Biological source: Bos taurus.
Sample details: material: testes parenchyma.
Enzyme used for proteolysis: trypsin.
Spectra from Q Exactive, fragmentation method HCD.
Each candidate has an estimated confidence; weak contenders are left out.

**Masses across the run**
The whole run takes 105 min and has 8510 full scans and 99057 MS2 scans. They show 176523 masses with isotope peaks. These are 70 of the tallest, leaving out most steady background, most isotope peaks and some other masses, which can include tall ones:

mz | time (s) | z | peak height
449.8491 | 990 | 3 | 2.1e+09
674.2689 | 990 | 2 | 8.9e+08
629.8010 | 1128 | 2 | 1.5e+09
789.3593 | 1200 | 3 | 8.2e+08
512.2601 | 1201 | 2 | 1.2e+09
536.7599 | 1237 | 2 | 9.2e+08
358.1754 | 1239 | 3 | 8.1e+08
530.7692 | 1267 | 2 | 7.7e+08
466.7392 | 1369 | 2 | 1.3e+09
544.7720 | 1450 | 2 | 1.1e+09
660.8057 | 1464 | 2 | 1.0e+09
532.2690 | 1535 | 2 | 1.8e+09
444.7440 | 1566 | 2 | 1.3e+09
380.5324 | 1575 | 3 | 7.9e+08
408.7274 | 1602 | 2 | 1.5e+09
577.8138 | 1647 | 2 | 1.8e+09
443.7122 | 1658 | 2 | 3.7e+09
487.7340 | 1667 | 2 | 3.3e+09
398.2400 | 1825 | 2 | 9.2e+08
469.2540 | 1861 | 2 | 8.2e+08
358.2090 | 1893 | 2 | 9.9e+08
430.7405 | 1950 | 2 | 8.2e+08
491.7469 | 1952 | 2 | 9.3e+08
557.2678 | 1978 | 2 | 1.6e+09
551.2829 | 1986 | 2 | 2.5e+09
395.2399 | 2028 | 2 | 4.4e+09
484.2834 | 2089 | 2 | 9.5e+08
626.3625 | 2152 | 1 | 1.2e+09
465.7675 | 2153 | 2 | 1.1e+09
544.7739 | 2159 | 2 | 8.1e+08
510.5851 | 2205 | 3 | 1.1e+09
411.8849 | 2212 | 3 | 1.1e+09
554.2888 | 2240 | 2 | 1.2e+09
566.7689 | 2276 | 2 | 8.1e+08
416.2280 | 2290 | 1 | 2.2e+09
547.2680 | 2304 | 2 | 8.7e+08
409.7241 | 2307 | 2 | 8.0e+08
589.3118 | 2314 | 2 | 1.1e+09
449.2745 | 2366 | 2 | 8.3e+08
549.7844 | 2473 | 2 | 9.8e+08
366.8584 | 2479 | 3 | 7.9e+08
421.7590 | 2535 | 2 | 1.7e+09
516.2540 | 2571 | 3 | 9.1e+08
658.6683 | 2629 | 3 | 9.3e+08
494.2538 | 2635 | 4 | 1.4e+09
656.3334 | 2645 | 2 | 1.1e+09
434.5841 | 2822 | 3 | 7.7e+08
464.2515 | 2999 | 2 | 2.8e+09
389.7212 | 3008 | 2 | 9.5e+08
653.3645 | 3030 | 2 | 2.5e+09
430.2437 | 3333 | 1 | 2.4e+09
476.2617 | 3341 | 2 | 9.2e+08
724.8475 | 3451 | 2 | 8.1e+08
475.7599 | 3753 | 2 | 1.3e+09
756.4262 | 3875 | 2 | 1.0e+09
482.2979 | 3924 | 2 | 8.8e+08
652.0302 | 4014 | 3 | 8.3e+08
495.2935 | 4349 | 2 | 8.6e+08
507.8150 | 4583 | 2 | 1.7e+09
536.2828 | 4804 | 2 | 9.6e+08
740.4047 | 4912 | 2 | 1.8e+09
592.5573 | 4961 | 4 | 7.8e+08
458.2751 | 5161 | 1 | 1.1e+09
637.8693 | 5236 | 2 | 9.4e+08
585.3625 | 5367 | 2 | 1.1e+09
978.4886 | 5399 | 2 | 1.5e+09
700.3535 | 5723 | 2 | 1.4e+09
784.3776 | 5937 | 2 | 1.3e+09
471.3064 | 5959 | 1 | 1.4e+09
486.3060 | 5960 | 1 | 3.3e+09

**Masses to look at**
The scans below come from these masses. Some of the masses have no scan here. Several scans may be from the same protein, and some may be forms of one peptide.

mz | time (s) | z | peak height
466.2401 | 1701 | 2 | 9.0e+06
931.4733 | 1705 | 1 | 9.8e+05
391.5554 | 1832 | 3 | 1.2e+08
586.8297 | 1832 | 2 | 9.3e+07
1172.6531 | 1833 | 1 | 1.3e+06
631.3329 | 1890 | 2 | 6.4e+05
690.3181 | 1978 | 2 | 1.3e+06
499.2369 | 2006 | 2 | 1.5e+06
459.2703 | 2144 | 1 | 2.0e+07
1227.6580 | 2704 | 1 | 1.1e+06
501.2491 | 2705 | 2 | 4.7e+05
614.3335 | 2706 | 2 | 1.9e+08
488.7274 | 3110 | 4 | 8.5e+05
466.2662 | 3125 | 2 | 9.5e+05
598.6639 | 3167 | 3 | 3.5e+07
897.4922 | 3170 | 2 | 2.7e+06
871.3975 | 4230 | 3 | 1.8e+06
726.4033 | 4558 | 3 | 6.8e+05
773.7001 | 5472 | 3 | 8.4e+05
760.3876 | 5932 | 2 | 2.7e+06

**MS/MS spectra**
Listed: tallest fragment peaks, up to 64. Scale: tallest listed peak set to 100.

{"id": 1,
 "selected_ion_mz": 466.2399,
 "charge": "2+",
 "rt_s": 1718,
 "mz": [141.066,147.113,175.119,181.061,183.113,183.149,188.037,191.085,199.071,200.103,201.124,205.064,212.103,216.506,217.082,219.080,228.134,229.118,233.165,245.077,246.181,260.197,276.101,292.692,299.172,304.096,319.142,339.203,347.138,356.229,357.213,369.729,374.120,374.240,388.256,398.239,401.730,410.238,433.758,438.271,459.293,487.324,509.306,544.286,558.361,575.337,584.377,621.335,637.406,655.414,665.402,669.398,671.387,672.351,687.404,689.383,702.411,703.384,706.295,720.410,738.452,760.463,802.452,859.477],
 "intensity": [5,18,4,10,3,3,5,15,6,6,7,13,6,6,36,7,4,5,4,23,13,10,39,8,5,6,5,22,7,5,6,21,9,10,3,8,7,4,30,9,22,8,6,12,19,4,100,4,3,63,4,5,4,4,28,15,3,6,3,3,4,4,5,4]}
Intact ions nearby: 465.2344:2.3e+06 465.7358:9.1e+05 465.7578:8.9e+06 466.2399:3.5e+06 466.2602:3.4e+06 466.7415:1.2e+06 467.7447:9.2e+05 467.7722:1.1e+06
Candidates:
1. DEEVAQLK [0.99]
Source protein: L-lactate dehydrogenase B chain (LDHB, Q5E9B1)
Annotated peaks: y1 at 147.11 | y2 at 260.20 | y3 at 388.26 | y4 at 459.29 | y5 at 558.36 | y6 at 687.40 | b2 at 245.08 | b3 at 374.12 | y6-H2O at 669.40 | a2 at 217.08 | int VAQ at 299.17
Probably co-isolated: AGM(ox)APLQVK/2 at m/z 465.76, with y2 at 246.18 | b3 at 276.10 | b4 at 347.14 | y3 at 374.24 | y4 at 487.32 | y5 at 584.38 | y6 at 655.41 | y7 at 802.45

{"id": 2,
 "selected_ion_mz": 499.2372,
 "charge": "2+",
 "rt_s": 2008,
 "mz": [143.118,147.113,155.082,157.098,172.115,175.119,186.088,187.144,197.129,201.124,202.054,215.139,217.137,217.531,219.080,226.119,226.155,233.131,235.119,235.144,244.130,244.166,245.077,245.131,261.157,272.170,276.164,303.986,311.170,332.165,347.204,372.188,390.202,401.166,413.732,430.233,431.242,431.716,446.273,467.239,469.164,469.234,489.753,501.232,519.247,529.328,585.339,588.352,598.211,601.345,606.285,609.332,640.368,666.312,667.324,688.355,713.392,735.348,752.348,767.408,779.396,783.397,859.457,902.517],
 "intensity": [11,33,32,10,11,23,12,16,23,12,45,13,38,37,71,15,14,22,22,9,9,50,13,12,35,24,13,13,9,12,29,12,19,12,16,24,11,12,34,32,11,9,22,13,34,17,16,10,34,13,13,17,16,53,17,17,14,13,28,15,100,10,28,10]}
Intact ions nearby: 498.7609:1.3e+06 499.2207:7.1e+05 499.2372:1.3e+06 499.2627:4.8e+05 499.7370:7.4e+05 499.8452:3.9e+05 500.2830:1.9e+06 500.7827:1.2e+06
Candidates:
1. AM(ox)LFEENK [0.99]
Source protein: Serine/threonine-protein kinase MRCK beta (CDC42BPB, E1BP72)
Annotated peaks: y1 at 147.11 | y2 at 261.16 | y3 at 390.20 | y4 at 519.25 | y5 at 666.31 | y6 at 779.40 | b2 at 219.08 | b3 at 332.17 | y2-NH3 at 244.13 | y3-H2O at 372.19 | y4-H2O at 501.23 | b2-CH4SO at 155.08 | precursor-CH4SO++ at 467.24

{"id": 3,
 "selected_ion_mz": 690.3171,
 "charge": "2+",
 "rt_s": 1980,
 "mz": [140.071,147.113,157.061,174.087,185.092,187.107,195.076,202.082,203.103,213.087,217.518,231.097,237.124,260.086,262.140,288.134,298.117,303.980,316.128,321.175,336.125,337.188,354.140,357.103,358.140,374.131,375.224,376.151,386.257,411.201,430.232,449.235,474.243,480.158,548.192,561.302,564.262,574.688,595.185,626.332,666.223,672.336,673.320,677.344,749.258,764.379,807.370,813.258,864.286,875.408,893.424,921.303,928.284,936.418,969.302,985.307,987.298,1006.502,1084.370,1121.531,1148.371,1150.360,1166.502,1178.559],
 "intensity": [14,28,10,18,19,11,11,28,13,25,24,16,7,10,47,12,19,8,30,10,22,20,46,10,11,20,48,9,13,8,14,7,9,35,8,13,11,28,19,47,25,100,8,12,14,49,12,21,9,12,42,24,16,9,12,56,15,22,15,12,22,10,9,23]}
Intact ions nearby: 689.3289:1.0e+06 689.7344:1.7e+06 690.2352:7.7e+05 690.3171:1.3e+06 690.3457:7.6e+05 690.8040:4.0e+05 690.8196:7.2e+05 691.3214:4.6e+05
Candidates:
1. NSGDLESLDQSSK [0.99]
Source protein: Adhesion G protein-coupled receptor E5 (ADGRE5, Q8SQA4)
Annotated peaks: y1 at 147.11 | y3 at 321.18 | y4 at 449.24 | y5 at 564.26 | y6 at 677.34 | y7 at 764.38 | y8 at 893.42 | y9 at 1006.50 | y10 at 1121.53 | y11 at 1178.56 | b2 at 202.08 | b4 at 374.13 | y8-H2O at 875.41 | b4-NH3 at 357.10 | a2 at 174.09 | int SGD at 260.09

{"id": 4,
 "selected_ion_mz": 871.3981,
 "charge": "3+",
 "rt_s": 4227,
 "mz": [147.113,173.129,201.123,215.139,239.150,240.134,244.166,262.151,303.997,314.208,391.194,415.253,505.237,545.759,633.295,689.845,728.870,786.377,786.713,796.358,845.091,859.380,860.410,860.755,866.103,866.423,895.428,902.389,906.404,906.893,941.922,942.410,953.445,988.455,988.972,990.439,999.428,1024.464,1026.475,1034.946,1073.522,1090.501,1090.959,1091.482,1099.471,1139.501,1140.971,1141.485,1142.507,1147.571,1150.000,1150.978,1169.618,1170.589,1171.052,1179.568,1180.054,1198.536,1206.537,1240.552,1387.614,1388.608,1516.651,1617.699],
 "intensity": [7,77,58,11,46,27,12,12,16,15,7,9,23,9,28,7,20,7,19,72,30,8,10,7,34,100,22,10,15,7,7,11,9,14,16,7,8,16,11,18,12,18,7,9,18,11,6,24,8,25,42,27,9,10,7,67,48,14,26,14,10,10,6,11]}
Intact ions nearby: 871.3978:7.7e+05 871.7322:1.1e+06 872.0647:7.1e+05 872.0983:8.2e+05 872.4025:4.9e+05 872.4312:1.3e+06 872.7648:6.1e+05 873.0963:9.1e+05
Candidates:
1. SLLTEADAGHTEFTDEVYQNESR [0.99]
Source protein: Myoferlin (MYOF, F1N3I4)
Annotated peaks: y2 at 262.15 | y3 at 391.19 | y4 at 505.24 | y5 at 633.30 | y6 at 796.36 | y7 at 895.43 | y8 at 1024.46 | y9 at 1139.50 | y10 at 1240.55 | y11 at 1387.61 | y12 at 1516.65 | y13 at 1617.70 | y15++ at 906.40 | y16++ at 941.92 | y17++ at 999.43 | y18++ at 1034.95 | y19++ at 1099.47 | y20++ at 1150.00 | y21++ at 1206.54 | b2 at 201.12 | b3 at 314.21 | b4 at 415.25 | b16++ at 859.38 | b18++ at 990.44 | y19-NH3++ at 1090.96 | y20-H2O++ at 1140.97 | y20-NH3++ at 1141.49 | a2 at 173.13 | int LT at 215.14 | y11 13C at 1388.61

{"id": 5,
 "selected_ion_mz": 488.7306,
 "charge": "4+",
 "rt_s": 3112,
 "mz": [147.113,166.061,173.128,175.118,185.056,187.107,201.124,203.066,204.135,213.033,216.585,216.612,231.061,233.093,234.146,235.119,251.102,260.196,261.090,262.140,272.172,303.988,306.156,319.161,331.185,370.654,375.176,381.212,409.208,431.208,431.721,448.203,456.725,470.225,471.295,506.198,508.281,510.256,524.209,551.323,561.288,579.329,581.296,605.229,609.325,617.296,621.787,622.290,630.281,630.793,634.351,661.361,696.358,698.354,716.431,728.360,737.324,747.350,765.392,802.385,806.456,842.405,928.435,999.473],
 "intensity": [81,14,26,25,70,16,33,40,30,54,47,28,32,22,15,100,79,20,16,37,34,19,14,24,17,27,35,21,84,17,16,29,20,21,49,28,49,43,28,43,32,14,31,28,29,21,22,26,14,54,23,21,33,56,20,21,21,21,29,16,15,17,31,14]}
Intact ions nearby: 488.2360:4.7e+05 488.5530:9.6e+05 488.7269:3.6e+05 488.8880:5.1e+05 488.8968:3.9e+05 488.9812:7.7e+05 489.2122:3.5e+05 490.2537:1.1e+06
Candidates:
1. R(cit)GQTC(cam)VVHYTGMLEDGK [0.50]
2. RGQ(deam)TC(cam)VVHYTGMLEDGK [0.45]
Localization is not certain.
Source protein: Peptidyl-prolyl cis-trans isomerase FKBP1A (FKBP1A, P18203)
Annotated peaks, assuming the first: y1 at 147.11 | y2 at 204.14 | y3 at 319.16 | y4 at 448.20 | y5 at 561.29 | y7++ at 375.18 | b7 at 802.39 | b8++ at 470.23 | b11++ at 630.79 | y2-NH3 at 187.11 | b11-H2O++ at 621.79 | b11-H2O++ 13C at 622.29

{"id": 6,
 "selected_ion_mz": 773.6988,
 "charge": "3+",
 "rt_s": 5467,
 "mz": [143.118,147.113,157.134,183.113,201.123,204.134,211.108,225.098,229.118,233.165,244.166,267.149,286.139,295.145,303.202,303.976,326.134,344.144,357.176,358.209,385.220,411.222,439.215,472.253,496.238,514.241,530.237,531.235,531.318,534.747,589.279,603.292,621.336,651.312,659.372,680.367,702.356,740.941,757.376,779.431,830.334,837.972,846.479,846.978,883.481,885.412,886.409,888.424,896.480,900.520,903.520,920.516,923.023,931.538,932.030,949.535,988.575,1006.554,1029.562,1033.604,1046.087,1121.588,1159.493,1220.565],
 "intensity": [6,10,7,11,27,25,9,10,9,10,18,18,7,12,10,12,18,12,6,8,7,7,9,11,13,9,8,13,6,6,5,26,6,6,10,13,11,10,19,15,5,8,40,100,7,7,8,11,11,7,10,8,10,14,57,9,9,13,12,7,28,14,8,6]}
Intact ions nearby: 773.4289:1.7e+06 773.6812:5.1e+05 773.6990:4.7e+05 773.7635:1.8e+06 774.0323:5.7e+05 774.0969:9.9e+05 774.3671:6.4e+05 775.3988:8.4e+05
Candidates:
1. SHPEISFSC(cam)NMEQLQDLVGK [0.90]
Source protein: COMM domain-containing protein 3 (COMMD3, Q3SZ76)
Annotated peaks: y1 at 147.11 | y2 at 204.13 | y3 at 303.20 | y5 at 531.32 | y6 at 659.37 | y8 at 900.52 | y9 at 1029.56 | b2 at 225.10 | b6 at 651.31 | b8 at 885.41 | b10 at 1159.49 | y8-NH3 at 883.48

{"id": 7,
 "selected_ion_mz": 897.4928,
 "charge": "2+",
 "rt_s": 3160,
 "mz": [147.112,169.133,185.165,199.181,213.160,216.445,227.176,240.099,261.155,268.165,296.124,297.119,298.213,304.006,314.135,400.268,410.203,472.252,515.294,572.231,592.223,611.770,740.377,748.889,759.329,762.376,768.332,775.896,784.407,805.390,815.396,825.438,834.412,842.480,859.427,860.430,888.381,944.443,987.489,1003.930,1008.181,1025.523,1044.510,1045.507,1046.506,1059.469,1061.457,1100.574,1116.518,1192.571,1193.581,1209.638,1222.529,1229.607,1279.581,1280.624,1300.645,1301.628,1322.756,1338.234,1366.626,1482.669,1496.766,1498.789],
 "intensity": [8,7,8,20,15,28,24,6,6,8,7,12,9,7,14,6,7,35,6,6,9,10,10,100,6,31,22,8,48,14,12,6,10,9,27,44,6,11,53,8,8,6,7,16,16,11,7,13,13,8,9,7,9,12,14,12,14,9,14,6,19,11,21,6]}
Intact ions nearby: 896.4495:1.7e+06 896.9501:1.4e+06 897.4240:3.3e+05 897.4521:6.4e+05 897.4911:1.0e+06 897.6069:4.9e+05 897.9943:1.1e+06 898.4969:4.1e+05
Candidates:
1. LIAPVAEEETRIPNNK [0.99]
Source protein: L-lactate dehydrogenase B chain (LDHB, Q5E9B1)
Annotated peaks: y1 at 147.11 | y2 at 261.16 | y4 at 472.25 | y7 at 842.48 | y9 at 1100.57 | y10 at 1229.61 | y11 at 1300.65 | y13 at 1496.77 | y13++ at 748.89 | y14++ at 784.41 | b2 at 227.18 | b3 at 298.21 | b11 at 1209.64 | y13-NH3++ at 740.38 | y14-NH3++ at 775.90 | a2 at 199.18 | int APV at 268.17
Probably co-isolated: VLVDSSFGQPTTQGEAR/2 at m/z 896.45, with b2 at 213.16 | y7 at 762.38 | y8 at 859.43 | y9 at 987.49 | y10 at 1044.51

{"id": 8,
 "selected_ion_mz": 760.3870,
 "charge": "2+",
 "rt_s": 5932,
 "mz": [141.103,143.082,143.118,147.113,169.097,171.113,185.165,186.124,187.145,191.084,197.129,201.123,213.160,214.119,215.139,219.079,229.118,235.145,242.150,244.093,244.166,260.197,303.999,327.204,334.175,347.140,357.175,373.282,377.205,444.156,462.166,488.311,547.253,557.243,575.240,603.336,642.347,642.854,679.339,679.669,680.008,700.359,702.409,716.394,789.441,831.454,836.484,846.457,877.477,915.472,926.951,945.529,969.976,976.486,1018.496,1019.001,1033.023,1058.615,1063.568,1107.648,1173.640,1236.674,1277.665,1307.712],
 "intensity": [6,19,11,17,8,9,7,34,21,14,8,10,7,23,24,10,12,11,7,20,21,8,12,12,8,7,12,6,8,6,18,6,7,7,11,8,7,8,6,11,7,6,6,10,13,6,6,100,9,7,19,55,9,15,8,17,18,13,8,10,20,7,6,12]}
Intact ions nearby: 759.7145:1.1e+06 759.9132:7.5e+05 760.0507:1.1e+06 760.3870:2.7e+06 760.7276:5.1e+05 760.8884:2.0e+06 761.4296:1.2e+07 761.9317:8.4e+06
Candidates:
1. SMQDLVGSVDDLLK [0.99]
Source protein: Adhesion G protein-coupled receptor E5 (ADGRE5, Q8SQA4)
Annotated peaks: y1 at 147.11 | y2 at 260.20 | y3 at 373.28 | y4 at 488.31 | y5 at 603.34 | y6 at 702.41 | y7 at 789.44 | y8 at 846.46 | y9 at 945.53 | y10 at 1058.62 | y11 at 1173.64 | b2 at 219.08 | b3 at 347.14 | b4 at 462.17 | b5 at 575.24 | y12-H2O++ at 642.35 | b4-H2O at 444.16 | b5-H2O at 557.24 | a2 at 191.08 | a5 at 547.25 | int QDL at 357.18 | y12-H2O++ 13C at 642.85

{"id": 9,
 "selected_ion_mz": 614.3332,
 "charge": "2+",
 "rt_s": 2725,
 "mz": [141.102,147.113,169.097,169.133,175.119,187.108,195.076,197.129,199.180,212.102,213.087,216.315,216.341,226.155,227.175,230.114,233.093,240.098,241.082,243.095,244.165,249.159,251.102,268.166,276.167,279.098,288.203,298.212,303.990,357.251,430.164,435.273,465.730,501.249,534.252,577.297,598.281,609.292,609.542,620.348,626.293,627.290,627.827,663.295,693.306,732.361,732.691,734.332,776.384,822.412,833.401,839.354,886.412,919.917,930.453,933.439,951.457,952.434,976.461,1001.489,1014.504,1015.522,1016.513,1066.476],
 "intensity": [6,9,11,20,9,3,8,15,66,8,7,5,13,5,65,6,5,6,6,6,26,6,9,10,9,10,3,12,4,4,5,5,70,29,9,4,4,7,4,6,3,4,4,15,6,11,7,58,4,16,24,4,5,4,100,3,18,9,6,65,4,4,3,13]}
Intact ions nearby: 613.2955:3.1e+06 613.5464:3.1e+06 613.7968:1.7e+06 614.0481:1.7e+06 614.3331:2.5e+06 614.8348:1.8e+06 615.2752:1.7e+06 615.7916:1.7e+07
Compared with scan 7, this peptide measures about 566.32 Da lighter. The peaks in common include that scan's b2 and b3. Moved by the same mass: that scan's y7 to 276.17 (y2 here), y9 to 534.25 (y4 here), y10 to 663.30 (y5 here), y11 to 734.33 (y6 here), y13 to 930.45 (y8 here).
Candidates:
1. LIAPVAEEETR [0.99]
Source protein: L-lactate dehydrogenase B chain (LDHB, Q5E9B1)
Annotated peaks: y1 at 175.12 | y2 at 276.17 | y4 at 534.25 | y5 at 663.30 | y6 at 734.33 | y7 at 833.40 | y8 at 930.45 | y8++ at 465.73 | y9 at 1001.49 | y9++ at 501.25 | b2 at 227.18 | b3 at 298.21 | a2 at 199.18 | int AP-CO at 141.10 | int AP at 169.10 | int PV-CO at 169.13 | int PV at 197.13 | int APV at 268.17
Probably co-isolated: YDESDNAFIR/2 at m/z 615.28, with b2 at 279.10 | y2 at 288.20 | y3 at 435.27 | y5 at 620.35 | y7 at 822.41 | y8 at 951.46 | y9 at 1066.48

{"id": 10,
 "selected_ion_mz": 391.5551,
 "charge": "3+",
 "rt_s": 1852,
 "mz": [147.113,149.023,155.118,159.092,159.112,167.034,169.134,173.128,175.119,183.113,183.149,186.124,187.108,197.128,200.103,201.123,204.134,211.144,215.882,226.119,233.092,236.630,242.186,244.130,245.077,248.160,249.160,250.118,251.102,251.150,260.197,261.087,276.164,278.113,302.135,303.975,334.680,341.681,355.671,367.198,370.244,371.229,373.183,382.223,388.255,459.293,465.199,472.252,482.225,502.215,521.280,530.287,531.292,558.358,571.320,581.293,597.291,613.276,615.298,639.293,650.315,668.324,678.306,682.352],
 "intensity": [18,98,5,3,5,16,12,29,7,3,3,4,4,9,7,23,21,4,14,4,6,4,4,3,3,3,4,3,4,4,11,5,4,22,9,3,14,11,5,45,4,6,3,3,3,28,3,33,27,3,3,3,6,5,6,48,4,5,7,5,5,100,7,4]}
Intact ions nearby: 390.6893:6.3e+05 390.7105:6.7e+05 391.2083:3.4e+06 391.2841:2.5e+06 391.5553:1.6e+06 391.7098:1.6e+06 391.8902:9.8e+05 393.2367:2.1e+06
Against scan 1, the neutral mass is about 241.18 Da heavier. The peaks in common include scan 1's y1, y2, y3, y4 and y5. Moved by the same mass: that scan's b3 to 615.30 (b5 here).
Candidates:
1. LKDEEVAQLK [0.90]
Source protein: L-lactate dehydrogenase B chain (LDHB, Q5E9B1)
Annotated peaks: y1 at 147.11 | y2 at 260.20 | y3 at 388.26 | y4 at 459.29 | y5 at 558.36 | y9++ at 530.29 | b2 at 242.19 | b5 at 615.30 | y3-H2O at 370.24 | y3-NH3 at 371.23 | y9-H2O++ at 521.28 | b5-H2O at 597.29

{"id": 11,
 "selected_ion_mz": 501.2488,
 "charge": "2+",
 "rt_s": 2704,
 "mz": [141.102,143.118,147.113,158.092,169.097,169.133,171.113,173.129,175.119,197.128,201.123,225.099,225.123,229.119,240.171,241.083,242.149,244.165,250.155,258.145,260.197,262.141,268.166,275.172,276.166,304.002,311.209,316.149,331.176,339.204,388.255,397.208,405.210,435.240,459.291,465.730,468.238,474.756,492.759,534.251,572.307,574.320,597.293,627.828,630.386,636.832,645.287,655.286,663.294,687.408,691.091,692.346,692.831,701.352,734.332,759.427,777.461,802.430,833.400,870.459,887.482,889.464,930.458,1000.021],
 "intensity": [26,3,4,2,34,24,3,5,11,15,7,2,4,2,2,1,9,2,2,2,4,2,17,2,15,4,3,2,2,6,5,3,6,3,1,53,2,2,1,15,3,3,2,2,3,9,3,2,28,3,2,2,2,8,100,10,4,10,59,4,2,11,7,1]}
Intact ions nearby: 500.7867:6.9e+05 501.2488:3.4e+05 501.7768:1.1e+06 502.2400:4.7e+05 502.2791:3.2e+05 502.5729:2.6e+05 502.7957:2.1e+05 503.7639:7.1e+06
Compared with scan 9, this peptide measures about 226.17 Da lighter. The two peak together, so the shorter may have broken off the longer in the ion source. Shared peaks include scan 9's y1, y2, y4, y5, y6, y7, y8 and y8++.
Candidates:
1. APVAEEETR [0.99]
Source protein: L-lactate dehydrogenase B chain (LDHB, Q5E9B1)
Annotated peaks: y1 at 175.12 | y2 at 276.17 | y3 at 405.21 | y4 at 534.25 | y5 at 663.29 | y6 at 734.33 | y7 at 833.40 | y8 at 930.46 | y8++ at 465.73 | b2 at 169.10 | b3 at 268.17 | b4 at 339.20 | b6 at 597.29 | y1-NH3 at 158.09 | y5-H2O at 645.29 | b3-H2O at 250.16 | a2 at 141.10 | a3 at 240.17 | a4 at 311.21 | int VA-CO at 143.12 | int PV-CO at 169.13 | int VA at 171.11 | int PV at 197.13 | int PVAE at 397.21

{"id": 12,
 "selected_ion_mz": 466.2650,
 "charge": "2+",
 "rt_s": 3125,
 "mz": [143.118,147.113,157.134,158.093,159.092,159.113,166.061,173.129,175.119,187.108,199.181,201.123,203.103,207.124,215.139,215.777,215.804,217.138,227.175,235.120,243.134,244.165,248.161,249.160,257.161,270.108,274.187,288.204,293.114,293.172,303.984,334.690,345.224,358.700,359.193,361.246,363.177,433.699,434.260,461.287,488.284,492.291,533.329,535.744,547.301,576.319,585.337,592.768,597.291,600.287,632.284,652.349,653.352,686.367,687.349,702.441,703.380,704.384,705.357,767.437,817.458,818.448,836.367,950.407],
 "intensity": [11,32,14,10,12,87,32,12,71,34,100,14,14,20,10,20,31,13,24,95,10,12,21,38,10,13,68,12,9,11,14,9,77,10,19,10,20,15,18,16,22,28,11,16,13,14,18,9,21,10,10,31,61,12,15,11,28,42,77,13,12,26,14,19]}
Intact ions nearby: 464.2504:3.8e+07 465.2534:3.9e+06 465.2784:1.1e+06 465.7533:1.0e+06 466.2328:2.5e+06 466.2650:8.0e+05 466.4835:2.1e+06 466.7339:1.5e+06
Candidates:
1. IELDKSAR [0.85]
2. something else [0.15]
Source protein: Sin3A associated protein 30 (SAP30, E1B806)
Annotated peaks: y1 at 175.12 | y4 at 461.29 | y5 at 576.32 | y7 at 818.45 | b2 at 243.13 | b6 at 686.37 | y1-NH3 at 158.09 | b6-H2O++ at 334.69 | a2 at 215.14

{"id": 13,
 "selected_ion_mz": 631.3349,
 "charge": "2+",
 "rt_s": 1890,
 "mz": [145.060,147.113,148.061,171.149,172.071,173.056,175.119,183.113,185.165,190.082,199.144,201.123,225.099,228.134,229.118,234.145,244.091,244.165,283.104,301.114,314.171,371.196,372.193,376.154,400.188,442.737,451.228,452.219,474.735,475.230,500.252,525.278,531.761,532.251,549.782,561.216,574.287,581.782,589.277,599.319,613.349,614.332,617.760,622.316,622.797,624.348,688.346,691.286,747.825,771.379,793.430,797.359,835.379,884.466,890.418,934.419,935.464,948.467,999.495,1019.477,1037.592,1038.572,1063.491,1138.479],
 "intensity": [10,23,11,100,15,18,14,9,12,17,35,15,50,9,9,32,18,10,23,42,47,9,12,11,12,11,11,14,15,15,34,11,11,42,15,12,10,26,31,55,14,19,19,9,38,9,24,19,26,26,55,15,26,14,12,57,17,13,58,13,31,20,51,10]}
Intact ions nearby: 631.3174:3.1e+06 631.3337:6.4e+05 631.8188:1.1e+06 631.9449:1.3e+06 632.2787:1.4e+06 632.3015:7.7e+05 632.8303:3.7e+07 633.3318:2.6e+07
Candidates:
1. GPGGTVPEAHLAR [0.90]
Source protein: Myoferlin (MYOF, F1N3I4)
Annotated peaks: y1 at 175.12 | y7 at 793.43 | b10++ at 452.22 | b6-H2O at 451.23
Probably co-isolated: VVDLM(ox)VHM(ox)ASK/2 at m/z 631.32, with y1 at 147.11 | b2 at 199.14 | y2 at 234.15 | b3 at 314.17 | b5 at 574.29 | y5 at 589.28 | y6 at 688.35 | y7 at 835.38 | y8 at 948.47 | y9 at 1063.49

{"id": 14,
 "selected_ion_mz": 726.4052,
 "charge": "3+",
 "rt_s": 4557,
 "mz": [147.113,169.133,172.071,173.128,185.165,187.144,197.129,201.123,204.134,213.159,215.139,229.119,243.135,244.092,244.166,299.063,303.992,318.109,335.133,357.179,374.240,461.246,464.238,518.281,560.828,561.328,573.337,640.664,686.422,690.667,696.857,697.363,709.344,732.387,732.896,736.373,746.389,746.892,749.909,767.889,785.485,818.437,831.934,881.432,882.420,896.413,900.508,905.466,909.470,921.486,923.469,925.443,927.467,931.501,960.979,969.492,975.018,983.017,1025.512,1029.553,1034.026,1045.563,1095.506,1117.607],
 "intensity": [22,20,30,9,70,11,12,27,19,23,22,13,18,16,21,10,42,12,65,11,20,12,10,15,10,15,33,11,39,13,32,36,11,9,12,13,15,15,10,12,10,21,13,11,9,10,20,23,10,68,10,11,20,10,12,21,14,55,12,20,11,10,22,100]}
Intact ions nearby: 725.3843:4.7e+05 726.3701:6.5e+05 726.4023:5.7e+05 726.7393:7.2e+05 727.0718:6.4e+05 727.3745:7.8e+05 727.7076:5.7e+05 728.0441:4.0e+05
Candidates:
1. VISELHGK(cam)NIEDVIAQGIGK [0.70]
2. something else [0.30]
Source protein: Large ribosomal subunit protein P2 (RPLP2, P42899), if the peptide is right
Annotated peaks: y1 at 147.11 | y2 at 204.13 | y4 at 374.24 | y6 at 573.34 | y7 at 686.42 | y8 at 785.49 | y9 at 900.51 | y10 at 1029.55 | y14++ at 749.91 | y15++ at 818.44 | y18++ at 983.02 | b2 at 213.16 | b9++ at 518.28 | b12++ at 696.86 | b13++ at 746.39 | y5-NH3++ at 243.14 | a2 at 185.17 | int NIE at 357.18 | b12++ 13C at 697.36 | b13++ 13C at 746.89

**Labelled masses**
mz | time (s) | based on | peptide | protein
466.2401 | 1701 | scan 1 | DEEVAQLK | LDHB
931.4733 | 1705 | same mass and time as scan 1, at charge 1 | DEEVAQLK | LDHB
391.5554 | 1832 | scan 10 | LKDEEVAQLK | LDHB
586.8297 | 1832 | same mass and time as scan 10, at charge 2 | LKDEEVAQLK | LDHB
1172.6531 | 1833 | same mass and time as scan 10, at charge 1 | LKDEEVAQLK | LDHB
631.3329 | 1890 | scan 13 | GPGGTVPEAHLAR | MYOF
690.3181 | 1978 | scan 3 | NSGDLESLDQSSK | ADGRE5
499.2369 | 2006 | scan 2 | AM(ox)LFEENK | CDC42BPB
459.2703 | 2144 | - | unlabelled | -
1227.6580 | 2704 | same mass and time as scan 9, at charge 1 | LIAPVAEEETR | LDHB
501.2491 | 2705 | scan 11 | APVAEEETR | LDHB
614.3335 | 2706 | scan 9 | LIAPVAEEETR | LDHB
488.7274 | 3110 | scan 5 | R(cit)GQTC(cam)VVHYTGMLEDGK (site uncertain) | FKBP1A
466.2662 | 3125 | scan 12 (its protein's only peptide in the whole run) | IELDKSAR | SAP30 (rests on one peptide)
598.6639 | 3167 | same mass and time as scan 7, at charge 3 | LIAPVAEEETRIPNNK | LDHB
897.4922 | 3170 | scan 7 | LIAPVAEEETRIPNNK | LDHB
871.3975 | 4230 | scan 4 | SLLTEADAGHTEFTDEVYQNESR | MYOF
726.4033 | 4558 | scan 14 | VISELHGK(cam)NIEDVIAQGIGK (uncertain) | RPLP2, if the peptide is right
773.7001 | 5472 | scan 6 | SHPEISFSC(cam)NMEQLQDLVGK | COMMD3
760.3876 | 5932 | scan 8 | SMQDLVGSVDDLLK | ADGRE5

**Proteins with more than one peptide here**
- Scans 1, 7, 9, 10 and 11: 5 peptides of L-lactate dehydrogenase B chain (LDHB, Q5E9B1). These scans cover residues 8-23 and 309-318 of its 334 residues.
- Scans 3 and 8: 2 peptides of Adhesion G protein-coupled receptor E5 (ADGRE5, Q8SQA4). These scans cover residues 211-237 of its 734 residues.
- Scans 4 and 13: 2 peptides of Myoferlin (MYOF, F1N3I4). These scans cover residues 167-179 and 917-939 of its 2045 residues.